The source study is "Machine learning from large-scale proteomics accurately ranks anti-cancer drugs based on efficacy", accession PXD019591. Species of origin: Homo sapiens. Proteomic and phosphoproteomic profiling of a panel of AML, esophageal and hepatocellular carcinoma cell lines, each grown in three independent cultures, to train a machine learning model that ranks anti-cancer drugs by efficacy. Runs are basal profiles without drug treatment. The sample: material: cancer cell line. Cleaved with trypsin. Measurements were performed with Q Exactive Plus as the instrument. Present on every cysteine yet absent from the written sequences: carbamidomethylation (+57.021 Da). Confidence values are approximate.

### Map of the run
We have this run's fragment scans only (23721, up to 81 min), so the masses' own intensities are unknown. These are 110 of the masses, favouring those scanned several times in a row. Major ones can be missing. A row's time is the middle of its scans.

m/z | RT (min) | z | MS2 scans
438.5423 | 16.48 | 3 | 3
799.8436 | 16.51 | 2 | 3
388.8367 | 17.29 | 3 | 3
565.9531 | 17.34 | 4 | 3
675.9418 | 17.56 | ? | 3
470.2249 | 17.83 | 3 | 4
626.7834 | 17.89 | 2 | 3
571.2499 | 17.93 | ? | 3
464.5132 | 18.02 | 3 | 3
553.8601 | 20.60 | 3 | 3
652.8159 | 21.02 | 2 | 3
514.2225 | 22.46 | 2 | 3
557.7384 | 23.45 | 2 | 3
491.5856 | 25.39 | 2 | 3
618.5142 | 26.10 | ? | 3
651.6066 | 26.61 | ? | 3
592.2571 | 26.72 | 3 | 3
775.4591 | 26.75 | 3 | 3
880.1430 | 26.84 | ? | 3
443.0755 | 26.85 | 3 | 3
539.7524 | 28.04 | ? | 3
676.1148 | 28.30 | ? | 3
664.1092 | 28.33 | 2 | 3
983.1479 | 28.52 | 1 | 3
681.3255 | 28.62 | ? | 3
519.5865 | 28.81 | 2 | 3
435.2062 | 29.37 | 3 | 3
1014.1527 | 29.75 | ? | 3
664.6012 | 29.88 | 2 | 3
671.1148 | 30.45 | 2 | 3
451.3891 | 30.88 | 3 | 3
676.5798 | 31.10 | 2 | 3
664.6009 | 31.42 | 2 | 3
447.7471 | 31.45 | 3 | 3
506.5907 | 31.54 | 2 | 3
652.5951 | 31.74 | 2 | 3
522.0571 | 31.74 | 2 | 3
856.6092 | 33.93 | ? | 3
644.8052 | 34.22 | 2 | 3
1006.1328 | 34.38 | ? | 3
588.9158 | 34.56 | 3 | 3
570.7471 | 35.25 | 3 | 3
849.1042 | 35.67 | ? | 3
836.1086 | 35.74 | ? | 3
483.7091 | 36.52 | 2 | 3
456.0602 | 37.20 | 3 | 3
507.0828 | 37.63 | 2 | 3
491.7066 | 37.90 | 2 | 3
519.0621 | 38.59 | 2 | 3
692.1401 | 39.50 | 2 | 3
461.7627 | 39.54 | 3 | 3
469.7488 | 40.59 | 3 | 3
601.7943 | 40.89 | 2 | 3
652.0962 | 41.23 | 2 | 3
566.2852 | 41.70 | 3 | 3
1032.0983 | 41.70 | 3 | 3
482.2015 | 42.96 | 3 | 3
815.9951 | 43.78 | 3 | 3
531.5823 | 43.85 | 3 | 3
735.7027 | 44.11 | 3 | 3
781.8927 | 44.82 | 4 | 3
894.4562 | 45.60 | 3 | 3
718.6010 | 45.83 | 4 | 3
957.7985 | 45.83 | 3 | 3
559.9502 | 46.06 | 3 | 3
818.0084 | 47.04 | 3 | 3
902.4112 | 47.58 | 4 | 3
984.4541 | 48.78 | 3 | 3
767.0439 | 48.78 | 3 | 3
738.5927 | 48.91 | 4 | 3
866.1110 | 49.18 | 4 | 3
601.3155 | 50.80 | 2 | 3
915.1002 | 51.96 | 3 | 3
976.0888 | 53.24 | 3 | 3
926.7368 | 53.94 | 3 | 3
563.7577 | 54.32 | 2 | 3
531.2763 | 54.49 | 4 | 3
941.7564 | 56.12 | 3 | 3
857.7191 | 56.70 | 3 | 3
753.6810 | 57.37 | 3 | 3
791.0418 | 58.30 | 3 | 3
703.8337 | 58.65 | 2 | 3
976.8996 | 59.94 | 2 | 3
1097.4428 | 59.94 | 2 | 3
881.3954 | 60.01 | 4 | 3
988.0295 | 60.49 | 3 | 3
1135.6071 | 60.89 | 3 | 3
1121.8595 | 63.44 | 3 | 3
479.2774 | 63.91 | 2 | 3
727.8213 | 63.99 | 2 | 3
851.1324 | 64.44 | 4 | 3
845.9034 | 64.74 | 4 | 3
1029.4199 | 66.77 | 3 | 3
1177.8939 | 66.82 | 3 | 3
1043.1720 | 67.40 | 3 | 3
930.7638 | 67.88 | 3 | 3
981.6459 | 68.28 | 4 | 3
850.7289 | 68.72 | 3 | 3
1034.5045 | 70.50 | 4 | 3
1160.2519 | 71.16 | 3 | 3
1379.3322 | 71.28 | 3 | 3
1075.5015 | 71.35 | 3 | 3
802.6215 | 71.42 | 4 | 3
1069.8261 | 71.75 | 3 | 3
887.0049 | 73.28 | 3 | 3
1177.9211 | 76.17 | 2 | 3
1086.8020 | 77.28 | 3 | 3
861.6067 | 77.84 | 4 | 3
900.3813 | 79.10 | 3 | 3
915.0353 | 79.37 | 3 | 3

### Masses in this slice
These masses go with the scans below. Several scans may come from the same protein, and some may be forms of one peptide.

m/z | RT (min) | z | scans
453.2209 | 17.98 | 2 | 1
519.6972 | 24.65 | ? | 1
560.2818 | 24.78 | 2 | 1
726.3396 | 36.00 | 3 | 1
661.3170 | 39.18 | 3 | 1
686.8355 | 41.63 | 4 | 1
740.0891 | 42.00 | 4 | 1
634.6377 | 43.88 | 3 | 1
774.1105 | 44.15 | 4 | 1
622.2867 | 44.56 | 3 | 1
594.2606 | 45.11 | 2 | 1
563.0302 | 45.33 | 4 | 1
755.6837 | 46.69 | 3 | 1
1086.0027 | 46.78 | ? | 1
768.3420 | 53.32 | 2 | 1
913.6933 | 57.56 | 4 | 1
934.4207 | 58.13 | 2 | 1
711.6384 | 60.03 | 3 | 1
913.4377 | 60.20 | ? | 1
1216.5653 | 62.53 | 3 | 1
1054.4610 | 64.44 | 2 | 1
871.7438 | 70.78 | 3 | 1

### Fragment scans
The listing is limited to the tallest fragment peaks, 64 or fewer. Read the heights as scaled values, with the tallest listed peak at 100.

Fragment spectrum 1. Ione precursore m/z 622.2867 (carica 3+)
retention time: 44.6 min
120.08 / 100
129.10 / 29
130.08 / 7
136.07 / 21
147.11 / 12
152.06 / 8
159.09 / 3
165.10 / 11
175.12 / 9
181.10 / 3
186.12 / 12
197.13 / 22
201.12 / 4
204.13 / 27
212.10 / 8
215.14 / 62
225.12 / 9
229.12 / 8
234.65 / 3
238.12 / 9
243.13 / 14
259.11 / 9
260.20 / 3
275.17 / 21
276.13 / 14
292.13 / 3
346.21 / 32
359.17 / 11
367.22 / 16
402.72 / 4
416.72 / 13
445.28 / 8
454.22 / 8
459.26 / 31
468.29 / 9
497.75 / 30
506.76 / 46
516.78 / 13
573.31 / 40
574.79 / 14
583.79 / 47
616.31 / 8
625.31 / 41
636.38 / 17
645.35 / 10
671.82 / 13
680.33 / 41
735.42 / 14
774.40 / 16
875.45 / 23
First choice: ELFQT(+79.97)PGHTEEAVAAGK, near certain
What each peak is:
120.08 → imm(F)
129.10 → y1-H2O
130.08 → y1-NH3
147.11 → y1
186.12 → y2-H2O
204.13 → y2
215.14 → a2
225.12 → b2-H2O
243.13 → b2
275.17 → y3
276.13 → FQ internal
346.21 → y4
445.28 → y5
497.75 → y10-H2O++
506.76 → y10++
574.79 → y12-H2O++
583.79 → y12++
625.31 → y13-H3PO4++
645.35 → y7
774.40 → y8
875.45 → y9

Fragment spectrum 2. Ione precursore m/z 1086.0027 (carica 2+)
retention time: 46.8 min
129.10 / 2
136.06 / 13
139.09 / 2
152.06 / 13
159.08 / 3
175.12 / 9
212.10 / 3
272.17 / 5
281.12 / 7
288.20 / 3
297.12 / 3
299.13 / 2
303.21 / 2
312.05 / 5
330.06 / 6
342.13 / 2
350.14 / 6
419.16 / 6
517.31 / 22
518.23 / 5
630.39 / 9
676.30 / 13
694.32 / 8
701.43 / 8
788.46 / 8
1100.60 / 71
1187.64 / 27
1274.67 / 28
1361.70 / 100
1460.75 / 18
First choice: TGSS(+79.97)PNSVSSSPTNSAITQLR, likely; or TGS(+79.97)SPNSVSSSPTNSAITQLR, long shot
The site of the modification is ambiguous.
What each peak is (first sequence):
159.08 → b2
175.12 → y1
212.10 → PN internal
281.12 → PNS-H2O internal
288.20 → y2
299.13 → PNS internal
517.31 → y4
630.39 → y5
701.43 → y6
788.46 → y7
1100.60 → y10
1187.64 → y11
1274.67 → y12
1361.70 → y13

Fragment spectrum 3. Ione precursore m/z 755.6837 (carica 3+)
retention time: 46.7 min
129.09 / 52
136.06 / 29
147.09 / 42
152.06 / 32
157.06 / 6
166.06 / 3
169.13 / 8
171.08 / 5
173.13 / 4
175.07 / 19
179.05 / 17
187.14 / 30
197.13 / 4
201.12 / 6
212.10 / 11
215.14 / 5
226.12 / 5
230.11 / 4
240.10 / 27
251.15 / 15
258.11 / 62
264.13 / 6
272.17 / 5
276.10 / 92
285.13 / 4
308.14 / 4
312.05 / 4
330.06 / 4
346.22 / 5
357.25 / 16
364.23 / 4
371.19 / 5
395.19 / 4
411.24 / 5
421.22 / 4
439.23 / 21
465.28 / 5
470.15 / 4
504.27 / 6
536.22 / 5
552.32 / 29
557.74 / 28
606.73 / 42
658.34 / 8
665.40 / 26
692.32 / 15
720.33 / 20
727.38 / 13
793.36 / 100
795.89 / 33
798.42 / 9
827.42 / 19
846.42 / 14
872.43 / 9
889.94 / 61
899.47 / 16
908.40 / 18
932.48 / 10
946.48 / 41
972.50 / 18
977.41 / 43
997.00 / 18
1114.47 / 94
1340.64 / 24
First choice: SSTLSTHLLIHS(+79.97)DTRPYPC, near certain
What each peak is:
157.06 → b2-H2O
173.13 → LS-CO internal
175.07 → b2
179.05 → y1
187.14 → TL-CO internal
197.13 → TL-H2O internal
201.12 → LS internal
215.14 → TL internal
251.15 → HL internal
258.11 → b3-H2O
276.10 → y2
364.23 → HLL internal
371.19 → b4-H2O
439.23 → LSTH internal
465.28 → THLL internal
536.22 → y4
557.74 → y9-H3PO4++
606.73 → y9++
692.32 → y5
793.36 → y6
795.89 → y13-H3PO4++
827.42 → b8
846.42 → y14-H3PO4++
889.94 → y15-H3PO4++
908.40 → y7
946.48 → b17-H3PO4++
977.41 → y8-H3PO4
997.00 → y17-H3PO4++
1114.47 → y9-H3PO4
1340.64 → y11-H3PO4

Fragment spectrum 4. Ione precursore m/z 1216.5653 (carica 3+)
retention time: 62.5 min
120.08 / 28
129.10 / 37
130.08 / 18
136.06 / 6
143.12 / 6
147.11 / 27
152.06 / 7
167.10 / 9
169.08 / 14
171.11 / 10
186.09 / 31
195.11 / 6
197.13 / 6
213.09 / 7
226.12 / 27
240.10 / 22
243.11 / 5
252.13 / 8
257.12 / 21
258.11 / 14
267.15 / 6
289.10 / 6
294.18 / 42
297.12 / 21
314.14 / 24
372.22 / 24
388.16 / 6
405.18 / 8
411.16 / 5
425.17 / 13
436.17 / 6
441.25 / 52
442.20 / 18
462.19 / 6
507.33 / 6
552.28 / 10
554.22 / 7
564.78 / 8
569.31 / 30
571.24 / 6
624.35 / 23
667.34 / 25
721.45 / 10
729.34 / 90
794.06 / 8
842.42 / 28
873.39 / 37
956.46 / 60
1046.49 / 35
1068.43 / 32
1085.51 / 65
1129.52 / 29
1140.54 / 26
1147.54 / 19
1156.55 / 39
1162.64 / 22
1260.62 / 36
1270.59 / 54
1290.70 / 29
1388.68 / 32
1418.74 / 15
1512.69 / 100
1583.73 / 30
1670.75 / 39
First choice: VASDS(+79.97)PKPALTLQQGQEFSAGGQNAENLCQFFK, likely; or VAS(+79.97)DSPKPALTLQQGQEFSAGGQNAENLCQFFK, long shot
The site of the modification is ambiguous.
What each peak is (first sequence):
120.08 → imm(F)
129.10 → y1-H2O
130.08 → y1-NH3
143.12 → a2
147.11 → y1
171.11 → b2
186.09 → QG internal
240.10 → QE-H2O internal
243.11 → QN internal
257.12 → QQ internal
258.11 → QE internal
289.10 → CQ internal
294.18 → y2
314.14 → QQG internal
405.18 → QEF internal
436.17 → CQF internal
441.25 → y3
442.20 → b5-H3PO4
507.33 → PKPAL internal
552.28 → y4-NH3
569.31 → y4
667.34 → b7-H3PO4
729.34 → y5
842.42 → y6
956.46 → y7
1046.49 → b10
1085.51 → y8
1129.52 → b11-H2O
1147.54 → b11
1156.55 → y9
1162.64 → b12-H3PO4
1260.62 → b12
1270.59 → y10
1290.70 → b13-H3PO4
1388.68 → b13
1418.74 → b14-H3PO4
1512.69 → y13
1583.73 → y14
1670.75 → y15

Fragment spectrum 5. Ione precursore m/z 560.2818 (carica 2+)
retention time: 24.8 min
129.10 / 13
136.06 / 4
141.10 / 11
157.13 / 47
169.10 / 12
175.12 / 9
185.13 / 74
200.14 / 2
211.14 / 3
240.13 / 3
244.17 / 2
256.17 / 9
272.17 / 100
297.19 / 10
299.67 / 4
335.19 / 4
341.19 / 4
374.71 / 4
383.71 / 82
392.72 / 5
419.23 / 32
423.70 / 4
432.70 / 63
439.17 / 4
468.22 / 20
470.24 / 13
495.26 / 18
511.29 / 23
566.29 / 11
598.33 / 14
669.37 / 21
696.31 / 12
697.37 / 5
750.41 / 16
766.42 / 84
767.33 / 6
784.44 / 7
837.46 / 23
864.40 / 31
First choice: unidentified

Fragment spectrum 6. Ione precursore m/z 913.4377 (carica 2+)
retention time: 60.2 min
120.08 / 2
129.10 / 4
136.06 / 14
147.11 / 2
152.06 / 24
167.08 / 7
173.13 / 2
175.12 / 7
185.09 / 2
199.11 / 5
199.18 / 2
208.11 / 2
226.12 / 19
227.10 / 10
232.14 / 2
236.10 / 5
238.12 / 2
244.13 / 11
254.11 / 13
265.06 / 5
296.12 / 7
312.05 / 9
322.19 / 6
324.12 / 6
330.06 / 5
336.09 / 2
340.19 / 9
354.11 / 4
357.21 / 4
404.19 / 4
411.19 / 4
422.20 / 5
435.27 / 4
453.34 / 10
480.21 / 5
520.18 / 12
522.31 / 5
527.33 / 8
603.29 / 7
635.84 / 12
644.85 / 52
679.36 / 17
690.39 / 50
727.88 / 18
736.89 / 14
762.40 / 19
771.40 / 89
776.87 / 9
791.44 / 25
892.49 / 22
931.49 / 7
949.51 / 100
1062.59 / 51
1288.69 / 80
First choice: VSSPS(+79.97)PELGTTPASIFR, likely; or VSS(+79.97)PSPELGTTPASIFR, long shot
The site of the modification is ambiguous.
What each peak is (first sequence):
120.08 → imm(F)
167.08 → SP-H2O internal
175.12 → y1
185.09 → SP internal
199.11 → TP internal
227.10 → PE internal
265.06 → PS(+79.97) internal
322.19 → y2
340.19 → PEL internal
435.27 → y3
520.18 → b5-H2O
522.31 → y4
635.84 → y12-H2O++
644.85 → y12++
679.36 → y13-H3PO4++
690.39 → y6
727.88 → y14-H3PO4++
771.40 → y15-H3PO4++
776.87 → y14++
791.44 → y7
892.49 → y8
931.49 → y9-H2O
949.51 → y9
1062.59 → y10
1288.69 → y12

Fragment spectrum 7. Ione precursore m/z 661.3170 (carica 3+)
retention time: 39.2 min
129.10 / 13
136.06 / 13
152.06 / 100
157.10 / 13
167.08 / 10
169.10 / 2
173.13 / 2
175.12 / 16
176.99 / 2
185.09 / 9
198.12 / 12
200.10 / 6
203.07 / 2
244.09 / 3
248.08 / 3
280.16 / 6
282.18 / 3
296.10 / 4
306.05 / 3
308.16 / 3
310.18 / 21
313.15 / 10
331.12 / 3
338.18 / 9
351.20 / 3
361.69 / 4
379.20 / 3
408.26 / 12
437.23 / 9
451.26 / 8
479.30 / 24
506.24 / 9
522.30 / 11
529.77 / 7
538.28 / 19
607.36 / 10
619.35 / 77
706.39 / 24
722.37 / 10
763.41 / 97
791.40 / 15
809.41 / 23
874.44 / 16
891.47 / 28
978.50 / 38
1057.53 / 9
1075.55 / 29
First choice: KS(+79.97)PLAQDSPSQGSPALYR, near certain
What each peak is:
157.10 → SP-CO internal
167.08 → SP-H2O internal
169.10 → PA internal
175.12 → y1
185.09 → SP internal
198.12 → b2-H3PO4
200.10 → AQ internal
203.07 → DS internal
244.09 → QD internal
282.18 → PLA internal
296.10 → b2
310.18 → y5++
313.15 → PSQ internal
331.12 → QDS internal
338.18 → y2
361.69 → b7-H3PO4++
408.26 → b4-H3PO4
437.23 → y8-H2O++
451.26 → y3
479.30 → b5-H3PO4
506.24 → b4
522.30 → y4
529.77 → y10-NH3++
538.28 → y10++
607.36 → b6-H3PO4
619.35 → y5
706.39 → y6
722.37 → b7-H3PO4
763.41 → y7
809.41 → b8-H3PO4
874.44 → y8-NH3
891.47 → y8
978.50 → y9
1057.53 → y10-H2O
1075.55 → y10

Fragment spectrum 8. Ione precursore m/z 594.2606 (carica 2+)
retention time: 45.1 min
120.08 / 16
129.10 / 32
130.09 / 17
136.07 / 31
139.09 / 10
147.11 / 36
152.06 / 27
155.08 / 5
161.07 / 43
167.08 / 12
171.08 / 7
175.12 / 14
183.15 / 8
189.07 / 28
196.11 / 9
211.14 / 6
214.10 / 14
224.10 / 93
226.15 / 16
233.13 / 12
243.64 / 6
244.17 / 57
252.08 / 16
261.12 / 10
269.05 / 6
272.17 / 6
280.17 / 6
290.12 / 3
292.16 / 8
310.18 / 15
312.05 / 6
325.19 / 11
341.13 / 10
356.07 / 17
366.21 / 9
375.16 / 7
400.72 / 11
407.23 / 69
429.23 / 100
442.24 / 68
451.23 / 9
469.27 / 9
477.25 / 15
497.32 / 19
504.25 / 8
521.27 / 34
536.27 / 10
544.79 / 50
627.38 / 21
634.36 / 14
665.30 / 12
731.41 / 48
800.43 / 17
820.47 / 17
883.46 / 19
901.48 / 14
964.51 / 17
First choice: GMTS(+79.97)PINPYK, near certain
What each peak is:
129.10 → y1-H2O
130.09 → y1-NH3
147.11 → y1
161.07 → a2
189.07 → b2
290.12 → b3
292.16 → y2-H2O
310.18 → y2
325.19 → PIN internal
366.21 → y6++
375.16 → NPY internal
400.72 → y7-H3PO4++
407.23 → y3
504.25 → y4-NH3
521.27 → y4
634.36 → y5
731.41 → y6
800.43 → y7-H3PO4
901.48 → y8-H3PO4

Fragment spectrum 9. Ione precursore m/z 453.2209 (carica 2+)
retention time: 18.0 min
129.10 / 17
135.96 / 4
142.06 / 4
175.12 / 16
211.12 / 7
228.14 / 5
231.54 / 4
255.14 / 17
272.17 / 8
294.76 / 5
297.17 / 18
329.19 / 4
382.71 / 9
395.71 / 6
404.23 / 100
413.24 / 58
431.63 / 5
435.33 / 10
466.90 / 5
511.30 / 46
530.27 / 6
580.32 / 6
First choice: ARS(+79.97)PAAPR, near certain
What each peak is:
175.12 → y1
211.12 → b2-NH3
228.14 → b2
255.14 → y2-NH3
272.17 → y2
297.17 → b3-H3PO4
404.23 → precursor-H3PO4++
511.30 → y5
580.32 → y6-H3PO4

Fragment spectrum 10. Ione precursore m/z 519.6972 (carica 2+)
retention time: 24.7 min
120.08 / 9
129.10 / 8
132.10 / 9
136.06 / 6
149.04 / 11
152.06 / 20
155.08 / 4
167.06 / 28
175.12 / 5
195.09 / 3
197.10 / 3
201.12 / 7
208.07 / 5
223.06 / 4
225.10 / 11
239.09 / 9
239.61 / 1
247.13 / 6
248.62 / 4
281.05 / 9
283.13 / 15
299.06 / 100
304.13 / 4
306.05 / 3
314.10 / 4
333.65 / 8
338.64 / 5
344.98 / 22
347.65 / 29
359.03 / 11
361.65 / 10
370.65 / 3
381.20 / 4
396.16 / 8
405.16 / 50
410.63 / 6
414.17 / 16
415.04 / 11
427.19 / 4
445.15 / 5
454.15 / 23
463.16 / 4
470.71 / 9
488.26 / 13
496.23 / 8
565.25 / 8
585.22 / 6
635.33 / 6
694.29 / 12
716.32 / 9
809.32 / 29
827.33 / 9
First choice: SHRDS(+79.97)EDI, near certain
What each peak is:
132.10 → y1
197.10 → a2
225.10 → b2
239.61 → b4-H2O++
247.13 → y2
248.62 → b4++
283.13 → b5-H3PO4++
347.65 → b6-H3PO4++
381.20 → b3
405.16 → b7-H3PO4++
427.19 → y7-H3PO4++
445.15 → b7-H2O++
454.15 → b7++
470.71 → precursor-H3PO4++
496.23 → b4
565.25 → b5-H3PO4
694.29 → b6-H3PO4
716.32 → y6-H3PO4
809.32 → b7-H3PO4

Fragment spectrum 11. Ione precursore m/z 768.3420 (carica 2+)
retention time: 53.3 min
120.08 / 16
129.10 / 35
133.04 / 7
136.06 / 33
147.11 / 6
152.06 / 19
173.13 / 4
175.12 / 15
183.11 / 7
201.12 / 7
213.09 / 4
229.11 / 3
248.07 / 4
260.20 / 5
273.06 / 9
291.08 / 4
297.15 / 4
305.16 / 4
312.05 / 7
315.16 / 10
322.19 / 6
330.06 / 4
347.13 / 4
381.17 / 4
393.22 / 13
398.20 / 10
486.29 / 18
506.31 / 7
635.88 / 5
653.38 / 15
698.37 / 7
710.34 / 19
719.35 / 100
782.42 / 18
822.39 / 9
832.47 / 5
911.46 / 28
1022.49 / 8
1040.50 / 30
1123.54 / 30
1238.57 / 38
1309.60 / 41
First choice: KADT(+79.97)EEEFLAFR, near certain
What each peak is:
120.08 → imm(F)
175.12 → y1
183.11 → b2-NH3
297.15 → b3-H2O
305.16 → y2-NH3
315.16 → b3
322.19 → y2
393.22 → y3
398.20 → b4-H3PO4
506.31 → y4
653.38 → y5
719.35 → precursor-H3PO4++
782.42 → y6
911.46 → y7
1022.49 → y8-H2O
1040.50 → y8
1123.54 → y9-H3PO4
1238.57 → y10-H3PO4
1309.60 → y11-H3PO4

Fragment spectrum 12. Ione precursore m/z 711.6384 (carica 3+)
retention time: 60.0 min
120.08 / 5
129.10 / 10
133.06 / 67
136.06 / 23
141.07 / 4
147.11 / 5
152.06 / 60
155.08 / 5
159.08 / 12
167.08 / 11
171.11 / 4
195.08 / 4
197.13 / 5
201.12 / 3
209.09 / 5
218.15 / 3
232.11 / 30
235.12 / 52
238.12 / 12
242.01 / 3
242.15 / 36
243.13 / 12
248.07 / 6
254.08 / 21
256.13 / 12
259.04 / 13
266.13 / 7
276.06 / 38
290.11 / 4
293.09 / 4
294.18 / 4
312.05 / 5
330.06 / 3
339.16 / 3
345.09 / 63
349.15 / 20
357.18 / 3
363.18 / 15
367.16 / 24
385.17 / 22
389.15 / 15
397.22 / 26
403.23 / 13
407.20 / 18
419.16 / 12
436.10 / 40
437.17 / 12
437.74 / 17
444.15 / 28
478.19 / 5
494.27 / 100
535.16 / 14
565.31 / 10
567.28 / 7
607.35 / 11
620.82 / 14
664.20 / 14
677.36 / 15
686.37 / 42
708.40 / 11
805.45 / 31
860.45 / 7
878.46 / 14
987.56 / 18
First choice: DCCVEPGTELS(+79.97)PTLPHQL, near certain
What each peak is:
238.12 → PGT-H2O internal
242.15 → y2-H2O
243.13 → y2-NH3
248.07 → a2
256.13 → PGT internal
276.06 → b2
363.18 → PHQ internal
385.17 → EPGT internal
389.15 → CVE internal
397.22 → y3
403.23 → y7++
436.10 → b3
437.74 → y8-H3PO4++
494.27 → y4
535.16 → b4
607.35 → y5
664.20 → b5
686.37 → y13-H3PO4++
708.40 → y6
805.45 → y7
987.56 → y9-H3PO4

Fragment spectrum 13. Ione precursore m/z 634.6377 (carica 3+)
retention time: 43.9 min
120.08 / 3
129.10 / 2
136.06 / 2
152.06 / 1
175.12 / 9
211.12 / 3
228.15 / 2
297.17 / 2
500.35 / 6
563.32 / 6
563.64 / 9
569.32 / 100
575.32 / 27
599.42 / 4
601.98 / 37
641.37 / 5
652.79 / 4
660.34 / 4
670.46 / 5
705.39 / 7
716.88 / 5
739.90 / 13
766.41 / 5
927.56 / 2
First choice: ARS(+79.97)QS(+79.97)REEQAVLLVR, near certain
What each peak is:
175.12 → y1
211.12 → b2-NH3
228.15 → b2
297.17 → b3-H3PO4
500.35 → y4
599.42 → y5
601.98 → precursor-H3PO4+++
641.37 → y11-H3PO4++
652.79 → b11-H3PO4++
670.46 → y6
705.39 → y12-H3PO4++
927.56 → y8

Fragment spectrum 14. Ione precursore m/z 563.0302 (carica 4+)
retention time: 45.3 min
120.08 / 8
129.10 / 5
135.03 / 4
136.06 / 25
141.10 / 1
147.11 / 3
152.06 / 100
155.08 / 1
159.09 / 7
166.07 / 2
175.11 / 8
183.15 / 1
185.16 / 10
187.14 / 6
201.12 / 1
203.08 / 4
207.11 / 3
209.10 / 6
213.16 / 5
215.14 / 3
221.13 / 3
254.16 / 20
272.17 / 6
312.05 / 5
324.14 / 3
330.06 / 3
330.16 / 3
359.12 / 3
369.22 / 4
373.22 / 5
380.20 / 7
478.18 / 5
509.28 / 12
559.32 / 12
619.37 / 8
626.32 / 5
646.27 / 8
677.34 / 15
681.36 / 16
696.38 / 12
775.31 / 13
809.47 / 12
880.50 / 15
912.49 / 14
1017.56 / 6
First choice: RPS(+79.97)GPAELGTWHALHSVTPR, near certain
What each peak is:
155.08 → GP internal
159.09 → imm(W)
201.12 → VT internal
209.10 → HA internal
254.16 → b2
272.17 → y2
324.14 → WH internal
373.22 → y3
380.20 → b4-H3PO4
478.18 → b4
509.28 → y9++
559.32 → y5
646.27 → b6
677.34 → b7-H3PO4
681.36 → y12++
696.38 → y6
775.31 → b7
809.47 → y7
880.50 → y8
1017.56 → y9

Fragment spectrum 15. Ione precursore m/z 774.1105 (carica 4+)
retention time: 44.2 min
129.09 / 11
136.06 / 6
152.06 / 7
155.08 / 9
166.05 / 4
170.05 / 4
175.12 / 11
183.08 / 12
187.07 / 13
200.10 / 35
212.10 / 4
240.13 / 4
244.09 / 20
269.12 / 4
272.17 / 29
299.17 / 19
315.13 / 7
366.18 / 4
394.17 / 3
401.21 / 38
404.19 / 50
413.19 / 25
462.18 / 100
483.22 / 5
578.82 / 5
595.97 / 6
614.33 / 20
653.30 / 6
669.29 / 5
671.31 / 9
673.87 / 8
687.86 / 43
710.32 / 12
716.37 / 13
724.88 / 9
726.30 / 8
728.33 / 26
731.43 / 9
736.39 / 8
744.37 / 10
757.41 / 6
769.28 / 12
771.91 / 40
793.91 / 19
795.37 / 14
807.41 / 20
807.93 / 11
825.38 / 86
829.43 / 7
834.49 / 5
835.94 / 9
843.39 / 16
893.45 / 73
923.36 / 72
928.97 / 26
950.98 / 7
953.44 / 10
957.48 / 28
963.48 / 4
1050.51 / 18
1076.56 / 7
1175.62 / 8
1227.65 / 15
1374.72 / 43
First choice: AQVLATIHGHAGAFPAAGDAGEGAPGGGSS(+79.97)PER, likely; or AQVLATIHGHAGAFPAAGDAGEGAPGGGS(+79.97)SPER, long shot
The site of the modification is ambiguous.
What each peak is (first sequence):
155.08 → PG internal
175.12 → y1
183.08 → b2-NH3
187.07 → DA internal
200.10 → b2
212.10 → PGG internal
240.13 → PAA internal
244.09 → AGD internal
269.12 → PGGG internal
299.17 → b3
315.13 → AAGD internal
401.21 → y3
413.19 → y9-H3PO4++
462.18 → y9++
483.22 → PAAGDA internal
578.82 → b12++
595.97 → b19+++
614.33 → b13++
671.31 → y7-H3PO4
687.86 → b14++
728.33 → y8-H3PO4
736.39 → b15++
769.28 → y7
771.91 → b16++
825.38 → y9-H3PO4
835.94 → b18++
893.45 → b19++
923.36 → y9
928.97 → b20++
953.44 → y11-H3PO4
957.48 → b21++
1050.51 → b23++
1227.65 → b13
1374.72 → b14

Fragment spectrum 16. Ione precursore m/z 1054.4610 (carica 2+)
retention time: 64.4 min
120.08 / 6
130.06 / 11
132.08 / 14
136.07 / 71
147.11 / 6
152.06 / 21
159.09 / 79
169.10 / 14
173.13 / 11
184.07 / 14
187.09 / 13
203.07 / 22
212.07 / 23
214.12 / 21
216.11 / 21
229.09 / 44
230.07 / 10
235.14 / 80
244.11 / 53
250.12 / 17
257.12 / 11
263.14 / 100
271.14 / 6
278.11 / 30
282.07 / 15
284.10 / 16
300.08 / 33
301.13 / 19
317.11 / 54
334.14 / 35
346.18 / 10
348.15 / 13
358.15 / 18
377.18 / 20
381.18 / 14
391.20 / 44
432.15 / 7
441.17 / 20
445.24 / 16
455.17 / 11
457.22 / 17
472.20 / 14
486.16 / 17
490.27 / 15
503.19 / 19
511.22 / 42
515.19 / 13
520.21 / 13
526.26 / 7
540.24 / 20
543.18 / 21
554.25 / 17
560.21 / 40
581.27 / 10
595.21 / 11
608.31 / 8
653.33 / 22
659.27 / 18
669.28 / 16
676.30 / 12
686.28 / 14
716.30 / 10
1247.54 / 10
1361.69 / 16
First choice: VYINYYDMNAANVGWNNS, very likely
What each peak is:
136.07 → imm(Y)
159.09 → imm(W)
203.07 → y2-NH3
214.12 → NV internal
216.11 → GW-CO internal
229.09 → NN internal
235.14 → a2
244.11 → GW internal
250.12 → NY-CO internal
257.12 → NAA internal
263.14 → b2
271.14 → NVG internal
278.11 → NY internal
301.13 → WN internal
317.11 → y3-NH3
334.14 → y3
358.15 → GWN internal
391.20 → YIN internal
432.15 → DMNA internal
441.17 → NYY internal
457.22 → NVGW internal
472.20 → GWNN internal
490.27 → b4
503.19 → y4-NH3
520.21 → y4
560.21 → y5-NH3
653.33 → b5
659.27 → y6-NH3
676.30 → y6
1247.54 → b10

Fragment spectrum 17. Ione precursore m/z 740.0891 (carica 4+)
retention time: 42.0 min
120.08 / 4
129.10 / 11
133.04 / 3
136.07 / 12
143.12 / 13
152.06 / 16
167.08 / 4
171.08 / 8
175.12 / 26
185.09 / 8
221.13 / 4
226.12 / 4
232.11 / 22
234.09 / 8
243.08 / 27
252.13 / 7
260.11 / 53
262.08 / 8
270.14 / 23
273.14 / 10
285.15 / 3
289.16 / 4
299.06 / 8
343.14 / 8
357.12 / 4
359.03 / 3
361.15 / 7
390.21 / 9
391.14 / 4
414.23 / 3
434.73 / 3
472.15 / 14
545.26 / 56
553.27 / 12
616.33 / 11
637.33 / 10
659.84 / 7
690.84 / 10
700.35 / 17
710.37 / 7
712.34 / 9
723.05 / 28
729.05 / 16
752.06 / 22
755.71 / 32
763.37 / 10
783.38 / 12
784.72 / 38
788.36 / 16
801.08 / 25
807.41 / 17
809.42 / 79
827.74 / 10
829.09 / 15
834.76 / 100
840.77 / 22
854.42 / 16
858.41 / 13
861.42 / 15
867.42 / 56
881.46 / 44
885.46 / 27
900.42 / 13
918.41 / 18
First choice: VCTFS(+79.97)PQRVSPTTSPRPAS(+79.97)PVPGSER, toss-up; or VCTFSPQRVS(+79.97)PTTSPRPAS(+79.97)PVPGSER, long shot
The site of the modification is ambiguous.
What each peak is (first sequence):
120.08 → imm(F)
133.04 → imm(C(cam))
175.12 → y1
232.11 → a2
260.11 → b2
273.14 → y5++
343.14 → b3-H2O
361.15 → b3
545.26 → y5
616.33 → y12-H3PO4++
659.84 → y13-H3PO4++
710.37 → y14-H3PO4++
809.42 → y16-H3PO4++
858.41 → y16++

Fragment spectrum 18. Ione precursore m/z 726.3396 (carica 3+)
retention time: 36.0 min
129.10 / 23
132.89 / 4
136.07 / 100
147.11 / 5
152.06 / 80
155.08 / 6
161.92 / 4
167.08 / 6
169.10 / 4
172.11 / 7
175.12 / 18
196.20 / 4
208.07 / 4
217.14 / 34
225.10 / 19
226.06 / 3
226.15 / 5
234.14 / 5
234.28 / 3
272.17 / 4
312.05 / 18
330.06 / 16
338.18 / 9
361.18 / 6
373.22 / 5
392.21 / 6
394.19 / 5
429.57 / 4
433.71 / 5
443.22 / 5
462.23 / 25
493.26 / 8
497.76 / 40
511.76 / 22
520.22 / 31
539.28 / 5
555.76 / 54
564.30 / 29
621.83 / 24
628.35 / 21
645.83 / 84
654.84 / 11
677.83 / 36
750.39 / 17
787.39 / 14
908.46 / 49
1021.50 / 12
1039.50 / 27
First choice: SHLVHGSS(+79.97)PGVMGTSVATSASK, likely; or SHLVHGS(+79.97)SPGVMGTSVATSASK, long shot
The site of the modification is ambiguous.
What each peak is (first sequence):
129.10 → y1-H2O
147.11 → y1
225.10 → b2
234.14 → y2
338.18 → b3
392.21 → y4
394.19 → b8-H3PO4++
493.26 → y5
520.22 → b10++
564.30 → y6
750.39 → y8
908.46 → y10
1021.50 → y11-H2O
1039.50 → y11

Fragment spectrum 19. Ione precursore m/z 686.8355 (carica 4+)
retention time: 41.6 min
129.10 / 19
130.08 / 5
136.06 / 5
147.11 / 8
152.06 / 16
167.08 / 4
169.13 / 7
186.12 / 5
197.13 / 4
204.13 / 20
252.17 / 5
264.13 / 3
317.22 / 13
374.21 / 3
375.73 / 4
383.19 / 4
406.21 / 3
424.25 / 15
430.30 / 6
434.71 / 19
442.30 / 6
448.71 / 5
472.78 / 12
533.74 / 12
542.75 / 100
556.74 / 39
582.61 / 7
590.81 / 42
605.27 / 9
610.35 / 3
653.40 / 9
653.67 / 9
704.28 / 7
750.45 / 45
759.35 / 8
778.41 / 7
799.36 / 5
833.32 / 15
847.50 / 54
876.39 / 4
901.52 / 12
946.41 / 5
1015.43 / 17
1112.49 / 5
First choice: KPVGEVHSQFSTGHANS(+79.97)PCTIIIGK, toss-up; or KPVGEVHS(+79.97)QFSTGHANSPCTIIIGK, long shot; or KPVGEVHSQFS(+79.97)TGHANSPCTIIIGK, long shot
The site of the modification is ambiguous.
What each peak is (first sequence):
129.10 → y1-H2O
130.08 → y1-NH3
147.11 → y1
186.12 → y2-H2O
204.13 → y2
317.22 → y3
374.21 → b7++
430.30 → y4
610.35 → b6
901.52 → y8

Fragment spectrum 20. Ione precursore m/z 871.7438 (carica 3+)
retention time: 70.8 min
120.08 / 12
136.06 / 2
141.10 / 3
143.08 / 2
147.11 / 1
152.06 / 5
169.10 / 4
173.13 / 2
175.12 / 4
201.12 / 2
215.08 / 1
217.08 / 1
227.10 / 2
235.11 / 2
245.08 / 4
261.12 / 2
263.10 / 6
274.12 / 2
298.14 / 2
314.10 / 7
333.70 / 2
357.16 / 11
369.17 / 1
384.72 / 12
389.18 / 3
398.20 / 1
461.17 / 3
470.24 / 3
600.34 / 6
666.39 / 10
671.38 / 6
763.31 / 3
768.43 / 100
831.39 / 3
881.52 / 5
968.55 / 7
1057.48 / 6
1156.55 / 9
First choice: VTFGEDLS(+79.97)PEVFDESLPANTPLR, very likely
What each peak is:
120.08 → imm(F)
141.10 → PA-CO internal
169.10 → PA internal
173.13 → a2
175.12 → y1
201.12 → b2
227.10 → PE internal
235.11 → FD-CO internal
263.10 → FD internal
384.72 → y7++
600.34 → y5
671.38 → y6
768.43 → y7
831.39 → b8-H3PO4
881.52 → y8
968.55 → y9
1057.48 → b10-H3PO4
1156.55 → b11-H3PO4

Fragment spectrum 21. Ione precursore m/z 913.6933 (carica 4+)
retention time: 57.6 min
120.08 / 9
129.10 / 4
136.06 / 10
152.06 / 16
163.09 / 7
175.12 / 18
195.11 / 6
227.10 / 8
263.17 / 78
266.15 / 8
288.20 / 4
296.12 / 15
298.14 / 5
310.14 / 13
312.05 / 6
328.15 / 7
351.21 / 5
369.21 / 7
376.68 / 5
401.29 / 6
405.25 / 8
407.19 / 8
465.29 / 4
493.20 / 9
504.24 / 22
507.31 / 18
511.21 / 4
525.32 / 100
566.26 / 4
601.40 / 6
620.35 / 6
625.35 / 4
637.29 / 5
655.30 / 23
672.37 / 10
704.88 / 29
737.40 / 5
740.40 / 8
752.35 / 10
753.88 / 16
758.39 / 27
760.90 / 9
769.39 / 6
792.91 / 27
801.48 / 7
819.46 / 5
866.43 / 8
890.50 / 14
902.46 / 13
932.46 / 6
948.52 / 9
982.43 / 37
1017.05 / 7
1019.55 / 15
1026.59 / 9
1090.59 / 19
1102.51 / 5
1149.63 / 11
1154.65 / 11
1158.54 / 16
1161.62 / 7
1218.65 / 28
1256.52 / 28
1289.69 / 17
First choice: KQDAET(+79.97)PPPPDPPAPETLLAPPPLPST(+79.97)PDPPRR, toss-up; or KQDAET(+79.97)PPPPDPPAPETLLAPPPLPS(+79.97)TPDPPRR, long shot
The site of the modification is ambiguous.
What each peak is (first sequence):
120.08 → b2-H2O++
175.12 → y1
195.11 → PP internal
227.10 → PE internal
263.17 → y4++
266.15 → PPA internal
298.14 → APE internal
310.14 → PPD internal
328.15 → PET internal
351.21 → PPR internal
369.21 → y6++
376.68 → b7-H3PO4++
405.25 → PPPL internal
407.19 → PPPD internal
504.24 → PPPPD internal
507.31 → y4-H2O
525.32 → y4
625.35 → PETLLA internal
655.30 → b6-H3PO4
704.88 → y13-H3PO4++
737.40 → y6
740.40 → y14-H3PO4++
752.35 → b7-H3PO4
753.88 → y13++
902.46 → y16++
932.46 → b18-H3PO4++
1017.05 → y19-H3PO4++
1102.51 → y9
1149.63 → y22-H3PO4++
1158.54 → b11-H3PO4
1256.52 → b11

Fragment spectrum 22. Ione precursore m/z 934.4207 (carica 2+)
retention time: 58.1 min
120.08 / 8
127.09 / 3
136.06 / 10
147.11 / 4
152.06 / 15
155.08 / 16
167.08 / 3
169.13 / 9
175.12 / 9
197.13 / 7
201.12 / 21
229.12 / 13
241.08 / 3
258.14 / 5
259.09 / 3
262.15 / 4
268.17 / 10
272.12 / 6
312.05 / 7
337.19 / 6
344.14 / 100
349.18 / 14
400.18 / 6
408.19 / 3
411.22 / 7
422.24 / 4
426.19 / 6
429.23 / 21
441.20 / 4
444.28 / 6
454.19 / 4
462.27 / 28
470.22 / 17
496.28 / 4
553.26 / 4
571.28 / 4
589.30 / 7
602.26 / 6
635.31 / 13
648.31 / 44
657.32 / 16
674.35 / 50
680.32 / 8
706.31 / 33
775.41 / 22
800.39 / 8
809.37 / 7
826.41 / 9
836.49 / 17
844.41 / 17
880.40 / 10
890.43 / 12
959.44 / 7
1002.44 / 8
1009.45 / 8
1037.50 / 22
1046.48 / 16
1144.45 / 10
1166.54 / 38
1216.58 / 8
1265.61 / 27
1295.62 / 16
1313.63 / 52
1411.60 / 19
First choice: IDDIPGLSDTS(+79.97)PDLSSR, very likely; or IDDIPGLSDT(+79.97)SPDLSSR, long shot
The site of the modification is ambiguous.
What each peak is (first sequence):
127.09 → PG-CO internal
155.08 → PG internal
175.12 → y1
201.12 → a2
229.12 → b2
258.14 → GLS internal
262.15 → y2
268.17 → IPG internal
344.14 → b3
349.18 → y3
441.20 → DDIP internal
462.27 → y4
470.22 → PGLSD internal
657.32 → y6-NH3
674.35 → y6
706.31 → y13++
844.41 → y8-H3PO4
959.44 → y9-H3PO4
1046.48 → y10-H3PO4
1144.45 → y10
1216.58 → y12-H3PO4
1313.63 → y13-H3PO4
1411.60 → y13

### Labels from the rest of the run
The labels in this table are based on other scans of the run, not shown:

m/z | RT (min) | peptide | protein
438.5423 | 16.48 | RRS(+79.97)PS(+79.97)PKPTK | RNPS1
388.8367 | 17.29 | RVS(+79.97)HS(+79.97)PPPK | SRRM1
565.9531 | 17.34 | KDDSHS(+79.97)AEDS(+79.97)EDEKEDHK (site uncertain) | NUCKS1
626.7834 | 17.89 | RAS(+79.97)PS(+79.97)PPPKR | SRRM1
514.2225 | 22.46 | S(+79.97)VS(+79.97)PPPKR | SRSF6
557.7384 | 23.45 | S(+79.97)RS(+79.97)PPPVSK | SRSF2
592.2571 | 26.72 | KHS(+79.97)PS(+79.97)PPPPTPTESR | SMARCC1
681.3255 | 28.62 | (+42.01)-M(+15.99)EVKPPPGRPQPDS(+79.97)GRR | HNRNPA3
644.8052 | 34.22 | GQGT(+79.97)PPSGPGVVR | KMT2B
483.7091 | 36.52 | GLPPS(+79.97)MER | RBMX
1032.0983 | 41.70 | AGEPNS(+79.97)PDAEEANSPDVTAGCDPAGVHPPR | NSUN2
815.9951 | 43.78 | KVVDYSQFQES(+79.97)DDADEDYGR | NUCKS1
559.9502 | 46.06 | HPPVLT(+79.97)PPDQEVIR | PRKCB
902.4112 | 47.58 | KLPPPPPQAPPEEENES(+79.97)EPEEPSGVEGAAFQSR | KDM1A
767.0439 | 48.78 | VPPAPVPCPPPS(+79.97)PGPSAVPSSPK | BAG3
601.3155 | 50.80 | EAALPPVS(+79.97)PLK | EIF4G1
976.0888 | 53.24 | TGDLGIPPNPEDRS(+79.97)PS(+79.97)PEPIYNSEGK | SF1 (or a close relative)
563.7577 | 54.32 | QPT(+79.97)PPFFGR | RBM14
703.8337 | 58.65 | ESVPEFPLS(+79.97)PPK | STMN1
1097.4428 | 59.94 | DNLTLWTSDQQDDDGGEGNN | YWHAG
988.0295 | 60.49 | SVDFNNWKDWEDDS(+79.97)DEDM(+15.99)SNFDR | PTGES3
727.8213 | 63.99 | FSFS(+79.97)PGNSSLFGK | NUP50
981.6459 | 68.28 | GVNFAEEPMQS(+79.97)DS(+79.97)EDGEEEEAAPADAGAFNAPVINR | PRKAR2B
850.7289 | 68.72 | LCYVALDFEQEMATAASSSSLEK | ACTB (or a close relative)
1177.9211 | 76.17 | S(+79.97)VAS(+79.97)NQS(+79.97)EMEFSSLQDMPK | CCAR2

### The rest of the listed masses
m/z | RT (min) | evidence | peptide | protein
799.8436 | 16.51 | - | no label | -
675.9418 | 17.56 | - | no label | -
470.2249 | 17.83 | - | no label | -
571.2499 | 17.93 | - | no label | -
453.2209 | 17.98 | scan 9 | ARS(+79.97)PAAPR | GAS2L1
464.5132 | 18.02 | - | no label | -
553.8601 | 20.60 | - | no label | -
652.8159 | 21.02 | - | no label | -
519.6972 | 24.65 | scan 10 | SHRDS(+79.97)EDI | MKI67
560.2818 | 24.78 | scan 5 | no label | -
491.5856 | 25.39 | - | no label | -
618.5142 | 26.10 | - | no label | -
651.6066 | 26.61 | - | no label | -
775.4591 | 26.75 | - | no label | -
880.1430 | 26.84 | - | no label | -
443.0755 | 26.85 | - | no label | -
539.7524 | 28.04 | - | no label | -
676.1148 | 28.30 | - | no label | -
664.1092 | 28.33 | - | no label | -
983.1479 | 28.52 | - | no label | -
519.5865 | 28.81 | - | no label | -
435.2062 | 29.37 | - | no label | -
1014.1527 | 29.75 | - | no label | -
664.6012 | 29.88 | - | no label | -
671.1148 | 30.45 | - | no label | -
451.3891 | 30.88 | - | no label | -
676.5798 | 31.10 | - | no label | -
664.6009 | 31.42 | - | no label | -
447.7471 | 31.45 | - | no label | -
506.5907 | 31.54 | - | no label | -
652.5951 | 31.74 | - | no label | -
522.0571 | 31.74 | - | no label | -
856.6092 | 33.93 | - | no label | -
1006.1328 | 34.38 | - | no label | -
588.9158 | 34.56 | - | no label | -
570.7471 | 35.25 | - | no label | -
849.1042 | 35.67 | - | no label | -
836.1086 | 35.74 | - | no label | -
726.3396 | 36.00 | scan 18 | SHLVHGSS(+79.97)PGVMGTSVATSASK (site uncertain) | NUP214
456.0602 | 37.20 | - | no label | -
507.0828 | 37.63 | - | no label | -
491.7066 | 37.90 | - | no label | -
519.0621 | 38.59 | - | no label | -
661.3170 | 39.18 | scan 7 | KS(+79.97)PLAQDSPSQGSPALYR | CDCA2
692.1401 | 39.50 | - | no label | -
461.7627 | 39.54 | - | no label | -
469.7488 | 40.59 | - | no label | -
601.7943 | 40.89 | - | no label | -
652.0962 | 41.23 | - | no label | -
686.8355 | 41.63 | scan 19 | KPVGEVHSQFSTGHANS(+79.97)PCTIIIGK (site uncertain) | MKI67
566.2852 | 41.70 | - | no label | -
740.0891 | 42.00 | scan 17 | VCTFS(+79.97)PQRVSPTTSPRPAS(+79.97)PVPGSER (only a guess) | GAS2L1, if the peptide is right
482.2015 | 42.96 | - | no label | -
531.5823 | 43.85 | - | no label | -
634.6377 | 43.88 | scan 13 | ARS(+79.97)QS(+79.97)REEQAVLLVR | GAS2L1
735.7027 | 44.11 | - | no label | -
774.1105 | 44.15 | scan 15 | AQVLATIHGHAGAFPAAGDAGEGAPGGGSS(+79.97)PER (site uncertain) | PROSER2
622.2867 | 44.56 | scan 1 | ELFQT(+79.97)PGHTEEAVAAGK | MKI67
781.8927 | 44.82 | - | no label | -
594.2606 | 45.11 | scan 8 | GMTS(+79.97)PINPYK | ZEB2
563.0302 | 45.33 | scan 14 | RPS(+79.97)GPAELGTWHALHSVTPR | GAS2L1
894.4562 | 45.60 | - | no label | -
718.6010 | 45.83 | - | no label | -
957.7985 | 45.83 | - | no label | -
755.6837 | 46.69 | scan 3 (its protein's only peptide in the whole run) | SSTLSTHLLIHS(+79.97)DTRPYPC | GFI1 (or a close relative) (rests on one peptide)
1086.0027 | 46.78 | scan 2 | TGSS(+79.97)PNSVSSSPTNSAITQLR (site uncertain) | ZEB2
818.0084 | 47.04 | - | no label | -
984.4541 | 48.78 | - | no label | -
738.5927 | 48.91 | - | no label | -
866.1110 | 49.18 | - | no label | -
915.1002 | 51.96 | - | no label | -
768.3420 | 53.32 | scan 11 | KADT(+79.97)EEEFLAFR | MKI67
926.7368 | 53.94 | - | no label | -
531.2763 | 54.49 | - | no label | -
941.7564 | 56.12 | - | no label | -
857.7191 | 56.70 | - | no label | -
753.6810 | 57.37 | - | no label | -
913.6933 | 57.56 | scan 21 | KQDAET(+79.97)PPPPDPPAPETLLAPPPLPST(+79.97)PDPPRR (site uncertain) | PROSER2
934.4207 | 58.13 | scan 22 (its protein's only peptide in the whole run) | IDDIPGLSDTS(+79.97)PDLSSR (site uncertain) | SLC12A6 (rests on one peptide)
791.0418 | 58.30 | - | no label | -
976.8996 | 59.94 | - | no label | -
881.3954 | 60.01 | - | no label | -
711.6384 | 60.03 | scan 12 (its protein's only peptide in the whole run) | DCCVEPGTELS(+79.97)PTLPHQL | CAMK1 (rests on one peptide)
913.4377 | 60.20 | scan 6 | VSSPS(+79.97)PELGTTPASIFR (site uncertain) | GAS2L1
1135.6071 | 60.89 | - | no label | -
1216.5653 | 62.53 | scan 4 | VASDS(+79.97)PKPALTLQQGQEFSAGGQNAENLCQFFK (site uncertain) | CDCA2
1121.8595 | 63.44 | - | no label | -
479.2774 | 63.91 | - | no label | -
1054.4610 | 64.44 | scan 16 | VYINYYDMNAANVGWNNS | MIF
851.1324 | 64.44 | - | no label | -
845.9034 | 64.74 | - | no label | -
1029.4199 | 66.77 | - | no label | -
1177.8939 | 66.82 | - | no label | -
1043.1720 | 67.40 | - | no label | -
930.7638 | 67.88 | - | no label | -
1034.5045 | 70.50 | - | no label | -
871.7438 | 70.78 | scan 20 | VTFGEDLS(+79.97)PEVFDESLPANTPLR | CDCA2
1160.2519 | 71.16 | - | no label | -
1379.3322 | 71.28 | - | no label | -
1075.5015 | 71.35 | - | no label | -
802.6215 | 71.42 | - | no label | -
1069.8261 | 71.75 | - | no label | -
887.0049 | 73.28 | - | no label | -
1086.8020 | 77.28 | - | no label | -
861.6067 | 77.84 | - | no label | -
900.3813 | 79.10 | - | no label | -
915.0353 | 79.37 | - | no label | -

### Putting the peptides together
- Scans 1, 10, 11 and 19: 4 peptides of Proliferation marker protein Ki-67 (MKI67, P46013). These scans cover residues 697-721, 1351-1367, 1761-1772 and 3249-3256 of its 3256 residues.
- Scans 2 and 8: 2 peptides of Zinc finger E-box-binding homeobox 2 (ZEB2, O60315). These scans cover residues 350-370 and 644-653 of its 1214 residues.
- Scans 4, 7 and 20: 3 peptides of Cell division cycle-associated protein 2 (CDCA2, Q69YH5). These scans cover residues 119-136, 393-415 and 722-754 of its 1023 residues.
- Scans 6, 9, 13 and 14: 4 peptides of GAS2-like protein 1 (GAS2L1, Q99501). These scans cover residues 434-448, 477-484, 488-504 and 655-674 of its 681 residues. Scan 17 may belong here too.
- Scans 15 and 21: 2 peptides of Proline and serine-rich protein 2 (PROSER2, Q86WR7). These scans cover residues 141-173 and 283-315 of its 435 residues.